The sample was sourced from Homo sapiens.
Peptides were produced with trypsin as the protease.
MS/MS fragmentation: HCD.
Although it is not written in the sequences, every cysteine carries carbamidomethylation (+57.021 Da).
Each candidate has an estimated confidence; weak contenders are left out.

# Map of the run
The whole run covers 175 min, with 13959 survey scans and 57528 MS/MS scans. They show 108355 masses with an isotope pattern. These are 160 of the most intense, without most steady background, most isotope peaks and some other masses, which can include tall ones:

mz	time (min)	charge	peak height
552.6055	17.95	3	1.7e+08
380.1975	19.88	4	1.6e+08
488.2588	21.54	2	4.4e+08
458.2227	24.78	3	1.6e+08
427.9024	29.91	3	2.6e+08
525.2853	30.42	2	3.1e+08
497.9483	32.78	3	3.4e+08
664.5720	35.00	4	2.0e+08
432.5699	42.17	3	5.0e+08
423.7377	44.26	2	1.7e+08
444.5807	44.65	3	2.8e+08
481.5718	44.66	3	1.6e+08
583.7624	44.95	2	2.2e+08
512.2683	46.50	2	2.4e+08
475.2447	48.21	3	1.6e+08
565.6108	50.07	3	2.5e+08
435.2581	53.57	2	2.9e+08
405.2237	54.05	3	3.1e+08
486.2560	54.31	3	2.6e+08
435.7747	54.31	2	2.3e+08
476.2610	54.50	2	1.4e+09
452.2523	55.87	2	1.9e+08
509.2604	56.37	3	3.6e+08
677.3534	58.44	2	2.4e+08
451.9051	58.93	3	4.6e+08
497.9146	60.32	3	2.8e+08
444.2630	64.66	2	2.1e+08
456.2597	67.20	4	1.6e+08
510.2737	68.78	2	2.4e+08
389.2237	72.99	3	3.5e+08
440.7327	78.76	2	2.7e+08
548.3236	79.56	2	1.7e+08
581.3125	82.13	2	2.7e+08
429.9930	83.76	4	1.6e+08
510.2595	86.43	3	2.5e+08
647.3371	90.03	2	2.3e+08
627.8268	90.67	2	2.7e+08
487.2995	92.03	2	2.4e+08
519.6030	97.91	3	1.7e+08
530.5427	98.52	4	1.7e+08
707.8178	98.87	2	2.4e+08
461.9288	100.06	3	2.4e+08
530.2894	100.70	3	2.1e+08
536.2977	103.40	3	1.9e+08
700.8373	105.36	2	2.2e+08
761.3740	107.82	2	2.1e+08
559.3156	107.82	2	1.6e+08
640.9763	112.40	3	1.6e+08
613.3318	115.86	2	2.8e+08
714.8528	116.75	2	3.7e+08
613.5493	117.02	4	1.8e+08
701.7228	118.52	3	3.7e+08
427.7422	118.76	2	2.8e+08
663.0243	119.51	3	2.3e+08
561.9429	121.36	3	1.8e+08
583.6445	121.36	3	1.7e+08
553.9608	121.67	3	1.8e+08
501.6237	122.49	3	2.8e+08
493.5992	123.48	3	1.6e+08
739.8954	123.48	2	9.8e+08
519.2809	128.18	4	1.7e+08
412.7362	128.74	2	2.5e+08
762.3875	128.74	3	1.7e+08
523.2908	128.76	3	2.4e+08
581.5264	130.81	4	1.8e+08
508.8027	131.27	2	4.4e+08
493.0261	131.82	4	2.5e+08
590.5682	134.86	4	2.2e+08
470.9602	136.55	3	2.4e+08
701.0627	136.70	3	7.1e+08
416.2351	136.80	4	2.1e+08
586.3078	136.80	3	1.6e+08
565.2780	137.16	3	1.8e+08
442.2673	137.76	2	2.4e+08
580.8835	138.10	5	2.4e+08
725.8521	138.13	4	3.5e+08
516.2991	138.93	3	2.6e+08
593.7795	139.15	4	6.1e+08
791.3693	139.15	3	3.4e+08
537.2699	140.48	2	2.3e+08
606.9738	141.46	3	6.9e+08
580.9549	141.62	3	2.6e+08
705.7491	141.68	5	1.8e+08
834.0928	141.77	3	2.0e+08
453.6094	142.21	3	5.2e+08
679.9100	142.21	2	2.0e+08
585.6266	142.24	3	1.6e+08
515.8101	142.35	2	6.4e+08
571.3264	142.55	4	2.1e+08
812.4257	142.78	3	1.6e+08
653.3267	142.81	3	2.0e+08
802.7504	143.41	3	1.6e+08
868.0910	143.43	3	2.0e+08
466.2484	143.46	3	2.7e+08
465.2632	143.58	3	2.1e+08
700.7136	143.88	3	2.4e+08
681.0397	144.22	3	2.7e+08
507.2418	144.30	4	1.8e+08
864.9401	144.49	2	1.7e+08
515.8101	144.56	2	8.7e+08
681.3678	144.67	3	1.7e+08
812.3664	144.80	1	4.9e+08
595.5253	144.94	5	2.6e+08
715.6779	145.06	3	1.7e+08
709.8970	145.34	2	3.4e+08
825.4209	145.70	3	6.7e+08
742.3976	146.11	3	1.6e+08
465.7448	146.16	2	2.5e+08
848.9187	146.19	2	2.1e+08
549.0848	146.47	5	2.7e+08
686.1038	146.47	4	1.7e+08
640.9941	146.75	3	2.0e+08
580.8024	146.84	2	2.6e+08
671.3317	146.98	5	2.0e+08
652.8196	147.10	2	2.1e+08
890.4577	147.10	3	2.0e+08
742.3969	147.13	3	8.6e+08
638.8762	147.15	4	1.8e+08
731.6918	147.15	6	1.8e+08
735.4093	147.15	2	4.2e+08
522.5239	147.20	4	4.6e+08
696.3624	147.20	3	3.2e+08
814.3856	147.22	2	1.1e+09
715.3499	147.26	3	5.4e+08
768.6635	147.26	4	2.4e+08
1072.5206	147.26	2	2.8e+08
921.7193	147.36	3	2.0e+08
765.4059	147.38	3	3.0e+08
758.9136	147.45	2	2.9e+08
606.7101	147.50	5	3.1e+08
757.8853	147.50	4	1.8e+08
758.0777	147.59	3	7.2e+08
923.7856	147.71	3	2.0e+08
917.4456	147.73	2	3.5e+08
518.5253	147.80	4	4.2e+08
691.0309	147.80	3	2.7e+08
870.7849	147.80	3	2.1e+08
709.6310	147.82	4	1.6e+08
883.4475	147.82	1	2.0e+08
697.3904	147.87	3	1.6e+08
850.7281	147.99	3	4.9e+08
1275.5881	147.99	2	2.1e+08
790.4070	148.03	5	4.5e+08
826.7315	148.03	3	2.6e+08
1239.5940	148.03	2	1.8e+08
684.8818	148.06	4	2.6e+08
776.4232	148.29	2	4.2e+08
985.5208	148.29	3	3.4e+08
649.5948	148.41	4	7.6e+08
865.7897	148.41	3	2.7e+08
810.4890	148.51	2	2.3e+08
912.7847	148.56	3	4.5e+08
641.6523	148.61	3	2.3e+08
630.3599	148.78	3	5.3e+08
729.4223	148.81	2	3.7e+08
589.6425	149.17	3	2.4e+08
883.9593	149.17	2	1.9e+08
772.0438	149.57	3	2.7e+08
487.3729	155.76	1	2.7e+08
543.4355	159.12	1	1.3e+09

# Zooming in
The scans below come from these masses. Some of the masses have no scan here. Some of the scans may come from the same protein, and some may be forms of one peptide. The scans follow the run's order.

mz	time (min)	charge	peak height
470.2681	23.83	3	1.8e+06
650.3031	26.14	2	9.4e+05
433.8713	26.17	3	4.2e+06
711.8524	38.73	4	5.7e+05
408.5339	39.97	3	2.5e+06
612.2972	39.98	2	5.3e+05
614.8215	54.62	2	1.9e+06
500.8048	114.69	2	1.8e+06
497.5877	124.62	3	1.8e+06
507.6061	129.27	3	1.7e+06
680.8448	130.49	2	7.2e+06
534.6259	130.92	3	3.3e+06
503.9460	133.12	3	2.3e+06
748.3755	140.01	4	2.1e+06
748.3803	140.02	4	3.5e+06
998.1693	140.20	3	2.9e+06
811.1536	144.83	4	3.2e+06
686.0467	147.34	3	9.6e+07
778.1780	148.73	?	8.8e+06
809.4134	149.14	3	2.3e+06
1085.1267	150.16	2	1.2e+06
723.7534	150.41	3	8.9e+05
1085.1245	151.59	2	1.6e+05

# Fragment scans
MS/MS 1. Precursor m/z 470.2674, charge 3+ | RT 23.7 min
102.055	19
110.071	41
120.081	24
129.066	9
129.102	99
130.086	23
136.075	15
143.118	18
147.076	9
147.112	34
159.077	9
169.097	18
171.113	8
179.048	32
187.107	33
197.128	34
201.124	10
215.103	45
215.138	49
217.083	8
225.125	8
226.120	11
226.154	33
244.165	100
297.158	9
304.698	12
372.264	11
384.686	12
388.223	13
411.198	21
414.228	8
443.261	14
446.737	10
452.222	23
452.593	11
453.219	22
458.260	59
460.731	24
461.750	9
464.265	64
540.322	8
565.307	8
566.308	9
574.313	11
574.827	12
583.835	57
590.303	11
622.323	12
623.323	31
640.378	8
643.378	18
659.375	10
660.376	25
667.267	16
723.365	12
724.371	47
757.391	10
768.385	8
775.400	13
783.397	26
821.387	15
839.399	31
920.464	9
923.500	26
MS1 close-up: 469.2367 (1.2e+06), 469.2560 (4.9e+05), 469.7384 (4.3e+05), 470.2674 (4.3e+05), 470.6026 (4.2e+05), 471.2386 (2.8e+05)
Assigned peaks: none
Peptide candidates: unknown

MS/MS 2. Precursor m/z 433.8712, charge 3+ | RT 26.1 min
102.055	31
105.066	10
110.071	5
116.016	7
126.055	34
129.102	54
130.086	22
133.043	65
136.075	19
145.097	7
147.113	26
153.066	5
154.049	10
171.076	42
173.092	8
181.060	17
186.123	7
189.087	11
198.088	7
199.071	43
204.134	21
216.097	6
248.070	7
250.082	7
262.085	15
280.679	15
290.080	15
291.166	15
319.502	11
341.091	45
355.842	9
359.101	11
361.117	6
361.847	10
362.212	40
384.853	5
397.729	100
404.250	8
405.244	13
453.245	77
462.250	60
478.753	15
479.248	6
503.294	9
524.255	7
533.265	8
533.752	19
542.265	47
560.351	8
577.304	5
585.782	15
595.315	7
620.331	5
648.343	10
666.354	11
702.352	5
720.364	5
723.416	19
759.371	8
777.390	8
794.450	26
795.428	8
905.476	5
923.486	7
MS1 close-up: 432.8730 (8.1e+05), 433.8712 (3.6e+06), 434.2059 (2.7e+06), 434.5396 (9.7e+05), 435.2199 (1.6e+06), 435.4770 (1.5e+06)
Assigned peaks:
- 147.113: y(1) +K
- 204.134: y(2) +G
- 291.166: y(3) +S
- 404.250: y(4) +L
- 560.351: y(5) +R
- 280.679: y(5)^2
- 723.416: y(6) +Y
- 362.212: y(6)^2
- 794.450: y(7) +A
- 397.729: y(7)^2
- 923.486: y(8) +E
- 462.250: y(8)^2
- 542.265: y(9)^2 +C
- 361.847: y(9)^3
- 585.782: y(10)^2 +S
- 129.102: y(1)-H2O
- 130.086: y(1)-NH3
- 186.123: y(2)-H2O
- 905.476: y(8)-H2O
- 453.245: y(8)-H2O^2
- 533.265: y(9)-H2O^2
- 533.752: y(9)-NH3^2
- 199.071: b(2)-H2O
- 359.101: b(3)-H2O
- 102.055: a(1)
- 189.087: a(2)
- 248.070: internal SC
- 262.085: internal CE-CO
- 290.080: internal CE
- 361.117: internal CEA
- 133.043: imm C(cam)
- 136.075: imm Y
Peptide candidates:
* ESCEAYRLSGK, probability 99%
Source protein: Contactin-associated protein 1 (CNTNAP1, P78357)

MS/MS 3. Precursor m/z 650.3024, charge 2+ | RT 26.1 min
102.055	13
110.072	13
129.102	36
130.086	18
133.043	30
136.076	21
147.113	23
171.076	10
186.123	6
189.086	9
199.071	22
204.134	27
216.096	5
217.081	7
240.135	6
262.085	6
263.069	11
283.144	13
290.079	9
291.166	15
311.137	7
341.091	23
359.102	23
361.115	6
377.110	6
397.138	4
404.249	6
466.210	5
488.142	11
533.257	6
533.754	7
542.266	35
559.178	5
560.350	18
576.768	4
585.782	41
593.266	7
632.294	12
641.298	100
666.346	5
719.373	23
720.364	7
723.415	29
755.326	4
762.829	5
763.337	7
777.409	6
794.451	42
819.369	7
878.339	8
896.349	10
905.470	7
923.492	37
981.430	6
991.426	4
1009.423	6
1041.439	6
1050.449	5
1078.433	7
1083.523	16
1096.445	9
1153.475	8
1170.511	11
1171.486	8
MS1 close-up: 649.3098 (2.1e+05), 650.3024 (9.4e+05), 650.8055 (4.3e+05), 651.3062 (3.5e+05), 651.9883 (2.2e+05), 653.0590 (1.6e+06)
Same neutral mass as scan 2, at another charge and at about the same time. Recurring here: that scan's y(3), y(4), y(5), y(6), y(7), y(8), y(9)^2 and y(10)^2.
Assigned peaks:
- 147.113: y(1) +K
- 204.134: y(2) +G
- 291.166: y(3) +S
- 404.249: y(4) +L
- 560.350: y(5) +R
- 723.415: y(6) +Y
- 794.451: y(7) +A
- 923.492: y(8) +E
- 1083.523: y(9) +C
- 542.266: y(9)^2
- 585.782: y(10)^2 +S
- 217.081: b(2) +ES
- 377.110: b(3) +C
- 896.349: b(7)
- 129.102: y(1)-H2O
- 130.086: y(1)-NH3
- 186.123: y(2)-H2O
- 533.257: y(9)-H2O^2
- 533.754: y(9)-NH3^2
- 199.071: b(2)-H2O
- 359.102: b(3)-H2O
- 488.142: b(4)-H2O
- 559.178: b(5)-H2O
- 878.339: b(7)-H2O
- 991.426: b(8)-H2O
- 102.055: a(1)
- 189.086: a(2)
- 641.298: precursor-H2O^2
- 262.085: internal CE-CO
- 290.079: internal CE
- 361.115: internal CEA
- 133.043: imm C(cam)
- 136.076: imm Y
Peptide candidates:
* ESCEAYRLSGK, probability 99%
Source protein: Contactin-associated protein 1 (CNTNAP1, P78357)

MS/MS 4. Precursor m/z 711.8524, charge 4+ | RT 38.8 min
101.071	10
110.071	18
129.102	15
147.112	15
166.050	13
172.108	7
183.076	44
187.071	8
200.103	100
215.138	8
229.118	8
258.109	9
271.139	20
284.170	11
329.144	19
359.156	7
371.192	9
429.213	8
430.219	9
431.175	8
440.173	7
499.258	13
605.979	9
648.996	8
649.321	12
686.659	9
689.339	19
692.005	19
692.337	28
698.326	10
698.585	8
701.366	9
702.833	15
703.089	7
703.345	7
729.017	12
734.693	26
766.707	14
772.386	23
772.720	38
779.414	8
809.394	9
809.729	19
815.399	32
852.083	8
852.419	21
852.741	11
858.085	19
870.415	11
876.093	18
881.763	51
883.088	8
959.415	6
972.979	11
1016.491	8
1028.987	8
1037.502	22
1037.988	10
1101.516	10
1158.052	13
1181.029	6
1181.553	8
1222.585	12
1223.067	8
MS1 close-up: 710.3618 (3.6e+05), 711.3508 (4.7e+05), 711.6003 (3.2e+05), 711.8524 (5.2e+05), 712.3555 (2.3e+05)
Assigned peaks:
- 147.112: y(1) +K
- 284.170: y(2) +H
- 701.366: y(15)^2
- 779.414: y(16)^2 +R
- 605.979: y(18)^3 +EE
- 972.979: y(19)^2 +E
- 648.996: y(19)^3
- 1037.502: y(20)^2 +E
- 692.005: y(20)^3
- 1101.516: y(21)^2 +Q
- 734.693: y(21)^3
- 772.386: y(22)^3 +L
- 1222.585: y(23)^2 +E
- 815.399: y(23)^3
- 858.085: y(24)^3 +Q
- 881.763: y(25)^3 +A
- 200.103: b(2) +AQ
- 271.139: b(3) +A
- 129.102: y(1)-H2O
- 1028.987: y(20)-NH3^2
- 183.076: b(2)-NH3
- 172.108: a(2)
- 258.109: internal QE
- 329.144: internal AQE
- 371.192: internal QEL
- 101.071: imm Q
- 110.071: imm H
- 692.337: y(20)^3 13C
- 772.720: y(22)^3 13C
Peptide candidates:
* AQAQELQEEEERPGAGAASPRAGPQHK selected as M+2, probability 90%
Source protein: IQ motif and SEC7 domain-containing protein 3 (IQSEC3, Q9UPP2)

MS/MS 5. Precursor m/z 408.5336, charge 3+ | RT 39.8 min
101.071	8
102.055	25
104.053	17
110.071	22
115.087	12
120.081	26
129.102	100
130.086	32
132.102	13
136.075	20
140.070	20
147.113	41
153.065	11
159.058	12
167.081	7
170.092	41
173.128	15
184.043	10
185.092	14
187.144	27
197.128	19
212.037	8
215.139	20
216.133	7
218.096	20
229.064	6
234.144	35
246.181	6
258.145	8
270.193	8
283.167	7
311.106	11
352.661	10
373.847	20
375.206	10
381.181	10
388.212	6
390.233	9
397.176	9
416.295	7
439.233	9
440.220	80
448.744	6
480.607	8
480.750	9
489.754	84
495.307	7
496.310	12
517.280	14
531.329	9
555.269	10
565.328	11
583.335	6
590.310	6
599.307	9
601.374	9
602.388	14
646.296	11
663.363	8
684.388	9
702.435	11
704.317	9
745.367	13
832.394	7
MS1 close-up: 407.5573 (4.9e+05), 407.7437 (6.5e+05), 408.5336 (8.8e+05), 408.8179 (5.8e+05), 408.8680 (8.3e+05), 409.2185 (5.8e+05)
Assigned peaks:
- 147.113: y(1) +K
- 234.144: y(2) +S
- 440.220: y(7)^2
- 489.754: y(8)^2 +V
- 555.269: y(9)^2 +M
- 129.102: y(1)-H2O
- 130.086: y(1)-NH3
- 216.133: y(2)-H2O
- 480.750: y(8)-H2O^2
- 229.064: b(2)-NH3
- 218.096: a(2)
- 102.055: imm E
- 104.053: imm M
Peptide candidates:
* NMVSRLCESK, probability 99%
Source protein: Mitochondrial intermediate peptidase (MIPEP, Q99797)

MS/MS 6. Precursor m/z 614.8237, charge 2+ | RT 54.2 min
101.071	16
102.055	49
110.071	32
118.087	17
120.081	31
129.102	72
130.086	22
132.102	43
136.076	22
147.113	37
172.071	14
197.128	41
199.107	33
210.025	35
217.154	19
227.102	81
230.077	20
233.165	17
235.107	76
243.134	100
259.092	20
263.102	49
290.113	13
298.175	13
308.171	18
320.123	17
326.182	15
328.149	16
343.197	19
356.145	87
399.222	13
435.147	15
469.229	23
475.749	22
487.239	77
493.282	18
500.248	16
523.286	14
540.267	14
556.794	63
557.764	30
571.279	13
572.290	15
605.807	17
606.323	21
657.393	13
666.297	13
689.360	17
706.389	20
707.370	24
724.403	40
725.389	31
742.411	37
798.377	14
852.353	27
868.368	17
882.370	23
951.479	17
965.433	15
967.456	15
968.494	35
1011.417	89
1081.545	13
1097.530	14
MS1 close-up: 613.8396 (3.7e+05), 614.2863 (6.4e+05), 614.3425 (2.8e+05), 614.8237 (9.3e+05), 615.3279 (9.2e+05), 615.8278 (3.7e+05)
Assigned peaks:
- 132.102: y(1) +I
- 487.239: y(4) +PEE
- 742.411: b(7)
- 968.494: b(9) +PE
- 1097.530: b(10) +E
- 243.134: y(2)-H2O
- 469.229: y(4)-H2O
- 326.182: b(3)-H2O
- 523.286: b(5)-NH3
- 724.403: b(7)-H2O
- 725.389: b(7)-NH3
- 951.479: b(9)-NH3
- 475.749: b(9)-H2O^2
- 540.267: b(10)-H2O^2
- 101.071: a(1)
- 606.323: precursor-NH3^2
- 298.175: internal PVT
- 328.149: internal TPE
- 356.145: internal PEE
- 399.222: internal PVTT
- 102.055: imm E
Peptide candidates:
* QSKPVTTPEEI, probability 60%
Source protein: 60 kDa heat shock protein, mitochondrial (HSPD1, P10809), if the peptide is right

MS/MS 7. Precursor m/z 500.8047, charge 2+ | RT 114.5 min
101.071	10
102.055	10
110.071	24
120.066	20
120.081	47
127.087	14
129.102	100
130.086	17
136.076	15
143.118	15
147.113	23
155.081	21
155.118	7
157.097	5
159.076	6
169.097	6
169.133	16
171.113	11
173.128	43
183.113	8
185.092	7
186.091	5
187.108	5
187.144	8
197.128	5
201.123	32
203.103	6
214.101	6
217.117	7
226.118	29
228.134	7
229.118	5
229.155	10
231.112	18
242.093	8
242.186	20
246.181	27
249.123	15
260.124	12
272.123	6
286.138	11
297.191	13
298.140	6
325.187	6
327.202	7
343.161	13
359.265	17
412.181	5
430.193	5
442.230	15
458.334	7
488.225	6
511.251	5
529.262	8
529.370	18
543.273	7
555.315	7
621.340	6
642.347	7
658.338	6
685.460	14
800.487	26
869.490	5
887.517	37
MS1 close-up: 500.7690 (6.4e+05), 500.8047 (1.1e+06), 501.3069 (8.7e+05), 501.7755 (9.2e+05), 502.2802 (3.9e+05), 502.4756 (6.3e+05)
Assigned peaks:
- 246.181: y(2) +KV
- 359.265: y(3) +L
- 458.334: y(4) +V
- 529.370: y(5) +A
- 685.460: y(7) +GV
- 800.487: y(8) +D
- 887.517: y(9) +S
- 201.123: b(2) +LS
- 543.273: b(6)
- 642.347: b(7) +V
- 229.155: y(2)-NH3
- 183.113: b(2)-H2O
- 298.140: b(3)-H2O
- 173.128: a(2)
- 228.134: internal GVA
- 272.123: internal DGV
- 327.202: internal GVAV
- 343.161: internal DGVA
Peptide candidates:
* LSDGVAVLKV, probability 99%
Source protein: 60 kDa heat shock protein, mitochondrial (HSPD1, P10809)

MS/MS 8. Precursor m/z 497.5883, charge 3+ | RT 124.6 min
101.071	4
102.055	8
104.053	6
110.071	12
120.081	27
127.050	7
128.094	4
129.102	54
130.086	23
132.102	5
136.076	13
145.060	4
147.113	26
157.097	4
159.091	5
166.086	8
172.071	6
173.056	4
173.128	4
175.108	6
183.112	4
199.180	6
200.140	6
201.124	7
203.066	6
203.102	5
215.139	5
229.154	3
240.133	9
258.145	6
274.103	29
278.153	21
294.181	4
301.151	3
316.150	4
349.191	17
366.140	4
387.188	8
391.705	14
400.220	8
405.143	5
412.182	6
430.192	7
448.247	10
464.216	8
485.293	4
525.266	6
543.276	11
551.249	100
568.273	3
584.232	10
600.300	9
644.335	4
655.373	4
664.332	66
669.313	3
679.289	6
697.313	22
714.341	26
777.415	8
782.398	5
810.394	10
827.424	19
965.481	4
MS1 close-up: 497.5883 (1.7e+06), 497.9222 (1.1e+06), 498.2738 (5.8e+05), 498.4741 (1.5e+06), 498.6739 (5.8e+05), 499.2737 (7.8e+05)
Assigned peaks:
- 147.113: y(1) +K
- 278.153: y(2) +M
- 349.191: y(3) +A
- 464.216: y(4) +D
- 551.249: y(5) +S
- 664.332: y(6) +I
- 777.415: y(7) +I
- 173.056: b(2) +GD
- 301.151: b(3) +K
- 430.192: b(4) +E
- 543.276: b(5) +I
- 600.300: b(6) +G
- 714.341: b(7) +N
- 827.424: b(8) +I
- 129.102: y(1)-H2O
- 130.086: y(1)-NH3
- 412.182: b(4)-H2O
- 525.266: b(5)-H2O
- 697.313: b(7)-NH3
- 810.394: b(8)-NH3
- 145.060: a(2)
- 172.071: internal GN
- 173.128: internal IS-CO
- 183.112: internal IS-H2O
- 201.124: internal IS
- 203.066: internal SD
- 240.133: internal KE-H2O
- 258.145: internal KE
- 274.103: internal SDA
- 316.150: internal ISD
- 387.188: internal ISDA
- 405.143: internal SDAM
- 102.055: imm E
- 104.053: imm M
Peptide candidates:
* GDKEIGNIISDAMK, probability 99%
Source protein: 60 kDa heat shock protein, mitochondrial (HSPD1, P10809)

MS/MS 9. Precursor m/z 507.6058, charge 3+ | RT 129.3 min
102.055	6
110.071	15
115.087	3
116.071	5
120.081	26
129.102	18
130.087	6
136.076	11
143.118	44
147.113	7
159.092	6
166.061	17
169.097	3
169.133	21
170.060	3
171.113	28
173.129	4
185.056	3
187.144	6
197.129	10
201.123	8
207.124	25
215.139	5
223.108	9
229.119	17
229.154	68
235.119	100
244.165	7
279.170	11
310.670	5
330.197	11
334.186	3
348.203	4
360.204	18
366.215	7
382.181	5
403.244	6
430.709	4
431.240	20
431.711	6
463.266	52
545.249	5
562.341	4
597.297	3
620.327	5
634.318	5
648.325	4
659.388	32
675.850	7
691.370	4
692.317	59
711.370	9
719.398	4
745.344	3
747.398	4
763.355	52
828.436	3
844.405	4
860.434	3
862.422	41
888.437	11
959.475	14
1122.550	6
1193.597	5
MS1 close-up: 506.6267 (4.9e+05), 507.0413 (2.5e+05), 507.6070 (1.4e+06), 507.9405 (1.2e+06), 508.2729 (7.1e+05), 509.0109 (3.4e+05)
Assigned peaks:
- 229.154: y(2) +PI
- 366.215: y(3) +H
- 463.266: y(4) +P
- 659.388: y(6) +PV
- 330.197: y(6)^2
- 675.850: y(11)^2
- 711.370: y(12)^2 +A
- 171.113: b(2) +VA
- 634.318: b(5) +FRC
- 747.398: b(6) +L
- 862.422: b(7) +D
- 431.711: b(7)^2
- 959.475: b(8) +P
- 348.203: y(3)-H2O
- 844.405: b(7)-H2O
- 143.118: a(2)
- 719.398: a(6)
- 169.133: internal PV-CO
- 197.129: internal PV
- 201.123: internal LD-CO
- 207.124: internal PH-CO
- 229.119: internal LD
- 235.119: internal PH
- 334.186: internal VPH
- 431.240: internal PVPH
- 545.249: internal RCLD
- 110.071: imm H
- 120.081: imm F
Peptide candidates:
* VAFRCLDPVPHPI, probability 99%
Source protein: Contactin-associated protein 1 (CNTNAP1, P78357)

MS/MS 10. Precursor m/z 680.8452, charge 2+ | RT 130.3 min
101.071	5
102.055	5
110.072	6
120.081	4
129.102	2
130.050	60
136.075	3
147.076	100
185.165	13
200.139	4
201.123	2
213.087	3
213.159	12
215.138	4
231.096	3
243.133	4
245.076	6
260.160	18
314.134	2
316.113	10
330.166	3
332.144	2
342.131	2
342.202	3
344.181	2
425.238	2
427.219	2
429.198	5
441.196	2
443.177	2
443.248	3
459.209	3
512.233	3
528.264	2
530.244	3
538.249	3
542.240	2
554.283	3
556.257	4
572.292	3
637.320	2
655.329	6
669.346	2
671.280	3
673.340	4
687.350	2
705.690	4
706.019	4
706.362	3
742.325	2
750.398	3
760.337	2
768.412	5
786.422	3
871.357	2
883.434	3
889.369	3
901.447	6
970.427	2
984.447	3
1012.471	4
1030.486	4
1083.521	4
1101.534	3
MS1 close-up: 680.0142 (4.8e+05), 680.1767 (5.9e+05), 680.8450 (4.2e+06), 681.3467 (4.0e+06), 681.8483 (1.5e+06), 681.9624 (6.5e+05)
Assigned peaks:
- 260.160: y(2) +QI
- 330.166: b(3) +ESI
- 530.244: b(5) +AE
- 1101.534: b(10)
- 243.133: y(2)-NH3
- 512.233: b(5)-H2O
- 1083.521: b(10)-H2O
- 102.055: a(1)
- 101.071: imm Q
Peptide candidates:
* ESIAEVTELEQI, probability 50%
Source protein: IQ motif and SEC7 domain-containing protein 3 (IQSEC3, Q9UPP2), if the peptide is right

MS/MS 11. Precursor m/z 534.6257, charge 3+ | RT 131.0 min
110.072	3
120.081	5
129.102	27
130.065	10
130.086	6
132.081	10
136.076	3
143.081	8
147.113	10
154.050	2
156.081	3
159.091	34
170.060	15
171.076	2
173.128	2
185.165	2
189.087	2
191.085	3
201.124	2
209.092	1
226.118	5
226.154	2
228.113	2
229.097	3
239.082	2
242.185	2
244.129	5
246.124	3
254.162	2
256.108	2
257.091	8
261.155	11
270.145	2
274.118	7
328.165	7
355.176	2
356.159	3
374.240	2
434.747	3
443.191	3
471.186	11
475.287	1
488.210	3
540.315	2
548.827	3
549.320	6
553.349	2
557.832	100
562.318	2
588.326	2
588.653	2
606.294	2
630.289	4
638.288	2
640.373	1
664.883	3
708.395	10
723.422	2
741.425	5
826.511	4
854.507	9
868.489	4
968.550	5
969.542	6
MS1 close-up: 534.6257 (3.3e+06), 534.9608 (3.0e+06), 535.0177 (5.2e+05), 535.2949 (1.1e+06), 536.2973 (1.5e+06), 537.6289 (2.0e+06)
Assigned peaks:
- 147.113: y(1) +K
- 261.155: y(2) +N
- 374.240: y(3) +L
- 475.287: y(4) +T
- 562.318: y(5) +S
- 557.832: y(10)^2
- 664.883: y(12)^2 +VD
- 708.395: y(13)^2 +S
- 274.118: b(2) +WS
- 488.210: b(4) +VD
- 129.102: y(1)-H2O
- 130.086: y(1)-NH3
- 244.129: y(2)-NH3
- 548.827: y(10)-H2O^2
- 549.320: y(10)-NH3^2
- 256.108: b(2)-H2O
- 355.176: b(3)-H2O
- 246.124: a(2)
- 171.076: internal ST-H2O
- 173.128: internal SI-CO
- 189.087: internal ST
- 201.124: internal SI
- 254.162: internal PR
- 640.373: internal PRVSIS
- 159.091: imm W
Peptide candidates:
* WSVDPRVSISTLNK, probability 99%
Source protein: Neuronal growth regulator 1 (NEGR1, Q7Z3B1)

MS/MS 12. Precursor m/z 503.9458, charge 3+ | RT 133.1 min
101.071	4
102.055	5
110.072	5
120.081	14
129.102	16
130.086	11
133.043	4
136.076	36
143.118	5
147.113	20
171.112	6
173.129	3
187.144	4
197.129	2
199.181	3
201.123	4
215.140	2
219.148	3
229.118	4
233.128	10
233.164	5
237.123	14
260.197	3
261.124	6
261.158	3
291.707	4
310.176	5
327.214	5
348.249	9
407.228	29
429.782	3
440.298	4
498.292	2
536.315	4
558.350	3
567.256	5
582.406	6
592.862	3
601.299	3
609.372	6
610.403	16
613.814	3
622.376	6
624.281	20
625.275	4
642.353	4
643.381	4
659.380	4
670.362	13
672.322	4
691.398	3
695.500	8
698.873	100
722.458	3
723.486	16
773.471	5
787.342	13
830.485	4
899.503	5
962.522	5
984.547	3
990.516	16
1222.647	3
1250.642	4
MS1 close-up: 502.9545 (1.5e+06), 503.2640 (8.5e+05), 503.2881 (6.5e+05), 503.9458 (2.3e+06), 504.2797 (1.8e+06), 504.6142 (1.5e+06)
Assigned peaks:
- 147.113: y(1) +K
- 310.176: y(2) +Y
- 407.228: y(3) +P
- 567.256: y(4) +C
- 624.281: y(5) +G
- 787.342: y(6) +Y
- 613.814: y(10)^2
- 670.362: y(11)^2 +L
- 698.873: y(12)^2 +G
- 171.112: b(2) +IG
- 440.298: b(4) +LR
- 610.403: b(6) +LG
- 723.486: b(7) +L
- 129.102: y(1)-H2O
- 130.086: y(1)-NH3
- 143.118: a(2)
- 582.406: a(6)
- 233.128: internal PY-CO
- 261.124: internal PY
- 327.214: internal GLR
- 133.043: imm C(cam)
- 136.076: imm Y
Peptide candidates:
* IGLRLGLYGCPYK, probability 99%
Source protein: Contactin-associated protein 1 (CNTNAP1, P78357)

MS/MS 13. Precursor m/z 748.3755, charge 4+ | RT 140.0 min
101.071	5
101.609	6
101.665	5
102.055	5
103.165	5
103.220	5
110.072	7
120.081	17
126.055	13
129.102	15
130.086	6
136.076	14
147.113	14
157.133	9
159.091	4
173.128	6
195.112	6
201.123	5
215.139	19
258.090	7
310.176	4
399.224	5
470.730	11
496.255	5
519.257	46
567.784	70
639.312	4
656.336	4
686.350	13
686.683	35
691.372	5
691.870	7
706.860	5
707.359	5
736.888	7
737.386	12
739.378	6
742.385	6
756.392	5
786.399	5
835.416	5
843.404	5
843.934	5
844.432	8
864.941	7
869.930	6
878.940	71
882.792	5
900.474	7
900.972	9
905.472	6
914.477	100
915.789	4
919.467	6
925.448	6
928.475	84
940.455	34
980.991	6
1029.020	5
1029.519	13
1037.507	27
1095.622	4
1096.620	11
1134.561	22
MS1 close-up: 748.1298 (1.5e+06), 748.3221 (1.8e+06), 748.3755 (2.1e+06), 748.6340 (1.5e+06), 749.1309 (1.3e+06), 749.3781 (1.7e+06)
Assigned peaks:
- 147.113: y(1) +K
- 310.176: y(2) +Y
- 496.255: y(3) +W
- 843.404: y(6) +AFE
- 940.455: y(7) +P
- 470.730: y(7)^2
- 1037.507: y(8) +P
- 519.257: y(8)^2
- 1134.561: y(9) +P
- 567.784: y(9)^2
- 756.392: b(8)
- 786.399: b(15)^2
- 878.940: b(18)^2 +GAG
- 928.475: b(19)^2 +V
- 129.102: y(1)-H2O
- 130.086: y(1)-NH3
- 739.378: b(8)-NH3
- 869.930: b(18)-H2O^2
- 919.467: b(19)-H2O^2
- 173.128: internal TV-CO
- 195.112: internal PP
- 201.123: internal TV
- 399.224: internal TVTP
- 639.312: internal PPPAFE
- 102.055: imm E
- 120.081: imm F
- 136.076: imm Y
- 159.091: imm W
Peptide candidates:
* SGTVTPGRSGLIRCEGAGVPPPAFEWYK selected as M+1, probability 40%
Source protein: Neuronal growth regulator 1 (NEGR1, Q7Z3B1), if the peptide is right

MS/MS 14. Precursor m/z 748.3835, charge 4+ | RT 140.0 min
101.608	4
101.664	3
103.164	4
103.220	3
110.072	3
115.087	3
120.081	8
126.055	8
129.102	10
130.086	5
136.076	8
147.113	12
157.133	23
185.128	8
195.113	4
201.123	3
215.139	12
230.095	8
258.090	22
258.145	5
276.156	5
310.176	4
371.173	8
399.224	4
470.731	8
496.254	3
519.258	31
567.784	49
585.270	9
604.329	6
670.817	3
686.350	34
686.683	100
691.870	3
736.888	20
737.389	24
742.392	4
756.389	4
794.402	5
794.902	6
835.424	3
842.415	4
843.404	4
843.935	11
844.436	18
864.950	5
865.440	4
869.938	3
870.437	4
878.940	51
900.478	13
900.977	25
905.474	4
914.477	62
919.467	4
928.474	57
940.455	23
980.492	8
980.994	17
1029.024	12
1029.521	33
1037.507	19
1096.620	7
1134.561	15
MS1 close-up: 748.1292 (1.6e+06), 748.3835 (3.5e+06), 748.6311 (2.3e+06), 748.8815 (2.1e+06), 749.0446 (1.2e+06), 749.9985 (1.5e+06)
Assigned peaks:
- 147.113: y(1) +K
- 310.176: y(2) +Y
- 496.254: y(3) +W
- 843.404: y(6) +AFE
- 940.455: y(7) +P
- 470.731: y(7)^2
- 1037.507: y(8) +P
- 519.258: y(8)^2
- 1134.561: y(9) +P
- 567.784: y(9)^2
- 878.940: b(18)^2
- 928.474: b(19)^2 +V
- 129.102: y(1)-H2O
- 130.086: y(1)-NH3
- 869.938: b(18)-H2O^2
- 919.467: b(19)-H2O^2
- 258.145: internal GTV
- 399.224: internal TVTP
- 120.081: imm F
- 136.076: imm Y
- 870.437: b(18)-H2O^2 13C
Peptide candidates:
* SGTVTPGRSGLIRCEGAGVPPPAFEWYK selected as M+1, probability 90%
Source protein: Neuronal growth regulator 1 (NEGR1, Q7Z3B1)

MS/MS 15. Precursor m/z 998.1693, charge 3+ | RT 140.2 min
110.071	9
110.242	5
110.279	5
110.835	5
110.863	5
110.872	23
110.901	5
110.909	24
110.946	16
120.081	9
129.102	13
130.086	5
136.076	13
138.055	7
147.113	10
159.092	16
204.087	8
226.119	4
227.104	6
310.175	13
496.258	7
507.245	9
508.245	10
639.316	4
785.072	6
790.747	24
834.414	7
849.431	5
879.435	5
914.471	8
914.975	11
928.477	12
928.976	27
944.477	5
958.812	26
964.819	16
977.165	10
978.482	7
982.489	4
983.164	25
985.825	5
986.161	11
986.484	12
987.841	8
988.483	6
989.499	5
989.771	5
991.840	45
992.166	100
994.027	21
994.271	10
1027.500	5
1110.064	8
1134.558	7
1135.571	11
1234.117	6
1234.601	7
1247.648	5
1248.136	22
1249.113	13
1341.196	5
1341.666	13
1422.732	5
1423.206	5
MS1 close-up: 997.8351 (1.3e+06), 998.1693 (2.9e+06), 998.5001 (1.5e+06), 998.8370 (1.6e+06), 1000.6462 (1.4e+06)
Assigned peaks:
- 147.113: y(1) +K
- 310.175: y(2) +Y
- 496.258: y(3) +W
- 1134.558: y(9)
- 1423.206: y(26)^2
- 928.477: b(19)^2
- 1247.648: b(25)^2
- 129.102: y(1)-H2O
- 130.086: y(1)-NH3
- 120.081: imm F
- 136.076: imm Y
- 159.092: imm W
- 928.976: b(19)^2 13C
- 1135.571: y(9) 13C
Peptide candidates:
* SGTVTPGRSGLIRCEGAGVPPPAFEWYK selected as M+3, probability 60%
Source protein: Neuronal growth regulator 1 (NEGR1, Q7Z3B1), if the peptide is right

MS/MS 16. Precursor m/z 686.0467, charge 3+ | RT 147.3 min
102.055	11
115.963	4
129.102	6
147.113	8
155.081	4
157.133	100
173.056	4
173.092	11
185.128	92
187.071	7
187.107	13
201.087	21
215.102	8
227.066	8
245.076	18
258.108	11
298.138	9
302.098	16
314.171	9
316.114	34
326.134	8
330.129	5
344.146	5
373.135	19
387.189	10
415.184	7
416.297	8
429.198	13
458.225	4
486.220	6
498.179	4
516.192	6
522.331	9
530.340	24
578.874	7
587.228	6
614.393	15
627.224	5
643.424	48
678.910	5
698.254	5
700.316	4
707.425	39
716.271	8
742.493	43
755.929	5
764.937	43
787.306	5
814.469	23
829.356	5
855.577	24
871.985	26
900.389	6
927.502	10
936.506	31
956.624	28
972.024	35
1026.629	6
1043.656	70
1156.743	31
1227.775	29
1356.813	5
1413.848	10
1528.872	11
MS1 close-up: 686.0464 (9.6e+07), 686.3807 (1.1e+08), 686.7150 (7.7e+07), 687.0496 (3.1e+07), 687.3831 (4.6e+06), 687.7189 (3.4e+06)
Assigned peaks:
- 147.113: y(1) +K
- 416.297: y(3) +RL
- 530.340: y(4) +N
- 643.424: y(5) +L
- 742.493: y(6) +V
- 855.577: y(7) +L
- 956.624: y(8) +T
- 1043.656: y(9) +S
- 522.331: y(9)^2
- 1156.743: y(10) +L
- 578.874: y(10)^2
- 1227.775: y(11) +A
- 614.393: y(11)^2
- 1356.813: y(12) +E
- 678.910: y(12)^2
- 1413.848: y(13) +G
- 707.425: y(13)^2
- 1528.872: y(14) +D
- 764.937: y(14)^2
- 814.469: y(15)^2 +V
- 871.985: y(16)^2 +D
- 936.506: y(17)^2 +E
- 972.024: y(18)^2 +A
- 185.128: b(2) +IA
- 314.171: b(3) +E
- 429.198: b(4) +D
- 700.316: b(7) +VDG
- 829.356: b(8) +E
- 900.389: b(9) +A
- 129.102: y(1)-H2O
- 1026.629: y(9)-NH3
- 755.929: y(14)-H2O^2
- 927.502: y(17)-H2O^2
- 157.133: a(2)
- 173.056: internal DG
- 173.092: internal AE-CO
- 187.071: internal GE
- 187.107: internal DV-CO
- 201.087: internal AE
- 215.102: internal DV
- 227.066: internal ED-H2O
- 245.076: internal ED
- 258.108: internal GEA
- 302.098: internal DGE
- 316.114: internal AED
- 326.134: internal EDV-H2O
- 330.129: internal DVD
- 344.146: internal EDV
- 373.135: internal DGEA
- 415.184: internal AEDV
- 102.055: imm E
Peptide candidates:
* IAEDVDGEALSTLVLNRLK, probability 99%
Source protein: 60 kDa heat shock protein, mitochondrial (HSPD1, P10809)

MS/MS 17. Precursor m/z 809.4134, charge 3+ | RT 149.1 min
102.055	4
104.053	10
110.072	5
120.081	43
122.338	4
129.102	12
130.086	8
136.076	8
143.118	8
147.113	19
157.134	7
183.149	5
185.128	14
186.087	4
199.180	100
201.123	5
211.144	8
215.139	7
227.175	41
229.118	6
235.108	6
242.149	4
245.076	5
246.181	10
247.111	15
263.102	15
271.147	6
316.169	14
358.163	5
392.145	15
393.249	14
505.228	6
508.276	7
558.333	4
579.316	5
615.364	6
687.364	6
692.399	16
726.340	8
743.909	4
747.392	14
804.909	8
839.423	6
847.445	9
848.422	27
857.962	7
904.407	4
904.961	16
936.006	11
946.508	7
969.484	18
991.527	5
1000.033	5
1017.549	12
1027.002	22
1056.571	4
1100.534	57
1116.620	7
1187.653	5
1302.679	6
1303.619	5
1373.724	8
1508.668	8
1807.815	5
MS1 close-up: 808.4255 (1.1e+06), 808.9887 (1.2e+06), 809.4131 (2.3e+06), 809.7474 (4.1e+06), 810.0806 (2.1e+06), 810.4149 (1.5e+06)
Assigned peaks:
- 147.113: y(1) +K
- 246.181: y(2) +V
- 393.249: y(3) +F
- 508.276: y(4) +D
- 579.316: y(5) +A
- 692.399: y(6) +L
- 747.392: y(13)^2
- 804.909: y(14)^2 +D
- 848.422: y(15)^2 +S
- 904.961: y(16)^2 +L
- 969.484: y(17)^2 +E
- 1027.002: y(18)^2 +D
- 1100.534: y(19)^2 +F
- 227.175: b(2) +LI
- 129.102: y(1)-H2O
- 130.086: y(1)-NH3
- 839.423: y(15)-H2O^2
- 199.180: a(2)
- 157.134: internal LA-CO
- 185.128: internal LA
- 201.123: internal LS
- 229.118: internal DL
- 235.108: internal FD-CO
- 245.076: internal DE
- 263.102: internal FD
- 358.163: internal DEL
- 392.145: internal FDE
- 505.228: internal IFDE
- 102.055: imm E
- 120.081: imm F
Peptide candidates:
* LIFDELSDSLCRVADLADFVK, probability 99%
Source protein: Mitochondrial intermediate peptidase (MIPEP, Q99797)

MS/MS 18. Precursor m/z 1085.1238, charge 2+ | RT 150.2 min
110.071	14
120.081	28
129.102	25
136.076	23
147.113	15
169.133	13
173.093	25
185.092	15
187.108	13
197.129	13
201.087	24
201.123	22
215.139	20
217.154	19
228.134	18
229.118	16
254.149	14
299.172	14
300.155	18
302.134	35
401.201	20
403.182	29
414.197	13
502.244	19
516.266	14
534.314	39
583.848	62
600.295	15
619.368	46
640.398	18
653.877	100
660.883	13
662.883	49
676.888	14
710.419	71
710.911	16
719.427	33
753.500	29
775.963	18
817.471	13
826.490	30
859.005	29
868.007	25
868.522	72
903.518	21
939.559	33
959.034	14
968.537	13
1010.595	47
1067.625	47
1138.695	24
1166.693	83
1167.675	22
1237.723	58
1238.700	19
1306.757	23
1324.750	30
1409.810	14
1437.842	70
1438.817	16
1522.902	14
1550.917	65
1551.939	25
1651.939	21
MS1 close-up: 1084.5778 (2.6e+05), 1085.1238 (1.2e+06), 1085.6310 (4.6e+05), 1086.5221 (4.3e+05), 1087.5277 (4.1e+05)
Assigned peaks:
- 217.154: y(2) +VV
- 753.500: b(7)
- 868.522: b(8) +D
- 939.559: b(9) +A
- 1010.595: b(10) +A
- 1067.625: b(11) +G
- 534.314: b(11)^2
- 1166.693: b(12) +V
- 583.848: b(12)^2
- 1237.723: b(13) +A
- 619.368: b(13)^2
- 1324.750: b(14) +S
- 662.883: b(14)^2
- 1437.842: b(15) +L
- 719.427: b(15)^2
- 1550.917: b(16) +L
- 775.963: b(16)^2
- 826.490: b(17)^2 +T
- 1306.757: b(14)-H2O
- 653.877: b(14)-H2O^2
- 710.419: b(15)-H2O^2
- 710.911: b(15)-NH3^2
- 817.471: b(17)-H2O^2
- 868.007: b(18)-H2O^2
- 903.518: b(19)-H2O^2
- 968.537: b(20)-NH3^2
- 1138.695: a(12)
- 173.093: internal TA
- 197.129: internal LT-H2O
- 201.087: internal AE
- 201.123: internal SL
- 215.139: internal LT
- 228.134: internal AGV
- 229.118: internal LD
- 299.172: internal AAGV
- 300.155: internal LDA
- 302.134: internal TAE
- 401.201: internal TAEV
- 403.182: internal TTAE
Peptide candidates:
* VVRTALLDAAGVASLLTTAEVV, probability 99%
Source protein: 60 kDa heat shock protein, mitochondrial (HSPD1, P10809)

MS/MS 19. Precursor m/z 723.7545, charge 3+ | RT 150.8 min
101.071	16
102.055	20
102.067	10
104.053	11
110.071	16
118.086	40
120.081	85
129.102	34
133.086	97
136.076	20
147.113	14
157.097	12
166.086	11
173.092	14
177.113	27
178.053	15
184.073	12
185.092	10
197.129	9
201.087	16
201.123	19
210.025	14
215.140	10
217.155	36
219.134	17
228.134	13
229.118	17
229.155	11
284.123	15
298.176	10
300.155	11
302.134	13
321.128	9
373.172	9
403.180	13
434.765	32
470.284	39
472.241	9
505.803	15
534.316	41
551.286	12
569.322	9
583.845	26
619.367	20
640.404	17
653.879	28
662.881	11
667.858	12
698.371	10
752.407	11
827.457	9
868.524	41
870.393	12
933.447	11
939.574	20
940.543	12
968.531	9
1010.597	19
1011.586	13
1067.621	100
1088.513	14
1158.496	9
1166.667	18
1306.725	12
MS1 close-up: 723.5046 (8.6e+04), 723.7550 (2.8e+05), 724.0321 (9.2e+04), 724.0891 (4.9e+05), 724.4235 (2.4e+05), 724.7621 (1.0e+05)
Same neutral mass as scan 18, in a different charge state. The peaks in common include scan 18's b(9), b(10), b(11), b(11)^2, b(12)^2, b(13)^2, b(14)^2 and y(2).
Assigned peaks:
- 118.086: y(1) +V
- 217.155: y(2) +V
- 640.404: b(6)
- 868.524: b(8) +LD
- 434.765: b(8)^2
- 939.574: b(9) +A
- 470.284: b(9)^2
- 1010.597: b(10) +A
- 505.803: b(10)^2
- 1067.621: b(11) +G
- 534.316: b(11)^2
- 583.845: b(12)^2 +V
- 619.367: b(13)^2 +A
- 662.881: b(14)^2 +S
- 653.879: b(14)-H2O^2
- 968.531: b(20)-NH3^2
- 129.102: internal GV-CO
- 157.097: internal GV
- 173.092: internal TA
- 197.129: internal LT-H2O
- 201.087: internal AE
- 201.123: internal SL
- 215.140: internal LT
- 228.134: internal AGV
- 229.118: internal LD
- 284.123: internal TAE-H2O
- 300.155: internal LDA
- 302.134: internal TAE
- 403.180: internal TTAE
- 102.055: imm E
Peptide candidates:
* VVRTALLDAAGVASLLTTAEVV, probability 90%
Source protein: 60 kDa heat shock protein, mitochondrial (HSPD1, P10809)

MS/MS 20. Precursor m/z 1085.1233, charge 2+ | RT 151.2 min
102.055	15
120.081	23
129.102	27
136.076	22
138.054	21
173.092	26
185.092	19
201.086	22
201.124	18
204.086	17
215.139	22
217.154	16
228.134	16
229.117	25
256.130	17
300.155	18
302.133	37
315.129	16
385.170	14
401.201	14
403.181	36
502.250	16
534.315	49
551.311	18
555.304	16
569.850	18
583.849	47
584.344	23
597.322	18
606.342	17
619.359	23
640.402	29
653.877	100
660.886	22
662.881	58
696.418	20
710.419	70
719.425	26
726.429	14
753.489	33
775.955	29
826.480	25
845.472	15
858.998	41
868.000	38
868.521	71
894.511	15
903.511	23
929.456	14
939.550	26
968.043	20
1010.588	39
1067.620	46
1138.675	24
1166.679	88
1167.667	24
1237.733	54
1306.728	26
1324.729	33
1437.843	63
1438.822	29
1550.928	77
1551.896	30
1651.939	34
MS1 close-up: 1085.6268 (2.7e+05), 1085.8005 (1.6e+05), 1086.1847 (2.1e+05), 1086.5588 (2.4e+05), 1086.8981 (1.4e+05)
Same precursor as scan 18. The peaks in common include scan 18's b(13)^2, b(14)^2, b(15), b(15)^2, b(16), b(16)^2, b(17)^2 and y(2).
Assigned peaks:
- 217.154: y(2) +VV
- 640.402: b(6)
- 753.489: b(7) +L
- 868.521: b(8) +D
- 939.550: b(9) +A
- 1010.588: b(10) +A
- 1067.620: b(11) +G
- 534.315: b(11)^2
- 1166.679: b(12) +V
- 583.849: b(12)^2
- 1237.733: b(13) +A
- 619.359: b(13)^2
- 662.881: b(14)^2 +S
- 1437.843: b(15) +L
- 719.425: b(15)^2
- 1550.928: b(16) +L
- 775.955: b(16)^2
- 826.480: b(17)^2 +T
- 1306.728: b(14)-H2O
- 653.877: b(14)-H2O^2
- 710.419: b(15)-H2O^2
- 868.000: b(18)-H2O^2
- 903.511: b(19)-H2O^2
- 968.043: b(20)-H2O^2
- 173.092: internal TA
- 201.086: internal AE
- 201.124: internal SL
- 215.139: internal LT
- 228.134: internal AGV
- 229.117: internal LD
- 300.155: internal LDA
- 302.133: internal TAE
- 315.129: internal DAAG
- 401.201: internal TAEV
- 403.181: internal TTAE
- 102.055: imm E
Peptide candidates:
* VVRTALLDAAGVASLLTTAEVV, probability 99%
Source protein: 60 kDa heat shock protein, mitochondrial (HSPD1, P10809)

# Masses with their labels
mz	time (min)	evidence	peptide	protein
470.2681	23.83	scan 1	unassigned	-
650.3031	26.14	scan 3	ESCEAYRLSGK	CNTNAP1
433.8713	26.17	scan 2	ESCEAYRLSGK	CNTNAP1
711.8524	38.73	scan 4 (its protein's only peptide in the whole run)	AQAQELQEEEERPGAGAASPRAGPQHK selected as M+2	IQSEC3 (rests on one peptide)
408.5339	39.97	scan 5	NMVSRLCESK	MIPEP
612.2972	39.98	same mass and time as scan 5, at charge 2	NMVSRLCESK	MIPEP
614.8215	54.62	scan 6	QSKPVTTPEEI (uncertain)	HSPD1, if the peptide is right
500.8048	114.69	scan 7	LSDGVAVLKV	HSPD1
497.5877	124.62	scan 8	GDKEIGNIISDAMK	HSPD1
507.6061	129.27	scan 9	VAFRCLDPVPHPI	CNTNAP1
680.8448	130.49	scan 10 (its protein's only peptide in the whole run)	ESIAEVTELEQI (only a guess)	IQSEC3, if the peptide is right (rests on one peptide)
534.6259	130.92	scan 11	WSVDPRVSISTLNK	NEGR1
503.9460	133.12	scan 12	IGLRLGLYGCPYK	CNTNAP1
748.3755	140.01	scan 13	SGTVTPGRSGLIRCEGAGVPPPAFEWYK selected as M+1 (only a guess)	NEGR1, if the peptide is right
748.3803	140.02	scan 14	SGTVTPGRSGLIRCEGAGVPPPAFEWYK selected as M+1	NEGR1
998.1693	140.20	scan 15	SGTVTPGRSGLIRCEGAGVPPPAFEWYK selected as M+3 (uncertain)	NEGR1, if the peptide is right
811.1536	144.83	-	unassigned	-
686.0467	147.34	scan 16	IAEDVDGEALSTLVLNRLK	HSPD1
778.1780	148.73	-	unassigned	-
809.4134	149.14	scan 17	LIFDELSDSLCRVADLADFVK	MIPEP
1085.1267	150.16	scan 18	VVRTALLDAAGVASLLTTAEVV	HSPD1
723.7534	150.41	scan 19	VVRTALLDAAGVASLLTTAEVV	HSPD1
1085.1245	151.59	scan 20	VVRTALLDAAGVASLLTTAEVV	HSPD1

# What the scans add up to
- Scans 2, 3, 9 and 12: 3 peptides of Contactin-associated protein 1 (CNTNAP1, P78357). These scans cover residues 159-171, 351-363 and 583-593 of its 1384 residues.
- Scans 5 and 17: 2 peptides of Mitochondrial intermediate peptidase (MIPEP, Q99797). These scans cover residues 106-126 and 556-565 of its 713 residues.
- Scans 7, 8, 16, 18, 19 and 20: 4 peptides of 60 kDa heat shock protein, mitochondrial (HSPD1, P10809). These scans cover residues 178-191, 274-292, 397-406 and 524-545 of its 573 residues. Scan 6 may belong here too.
- Scans 11 and 14: 2 peptides of Neuronal growth regulator 1 (NEGR1, Q7Z3B1). These scans cover residues 85-98 and 232-259 of its 354 residues. Scans 13 and 15 may belong here too.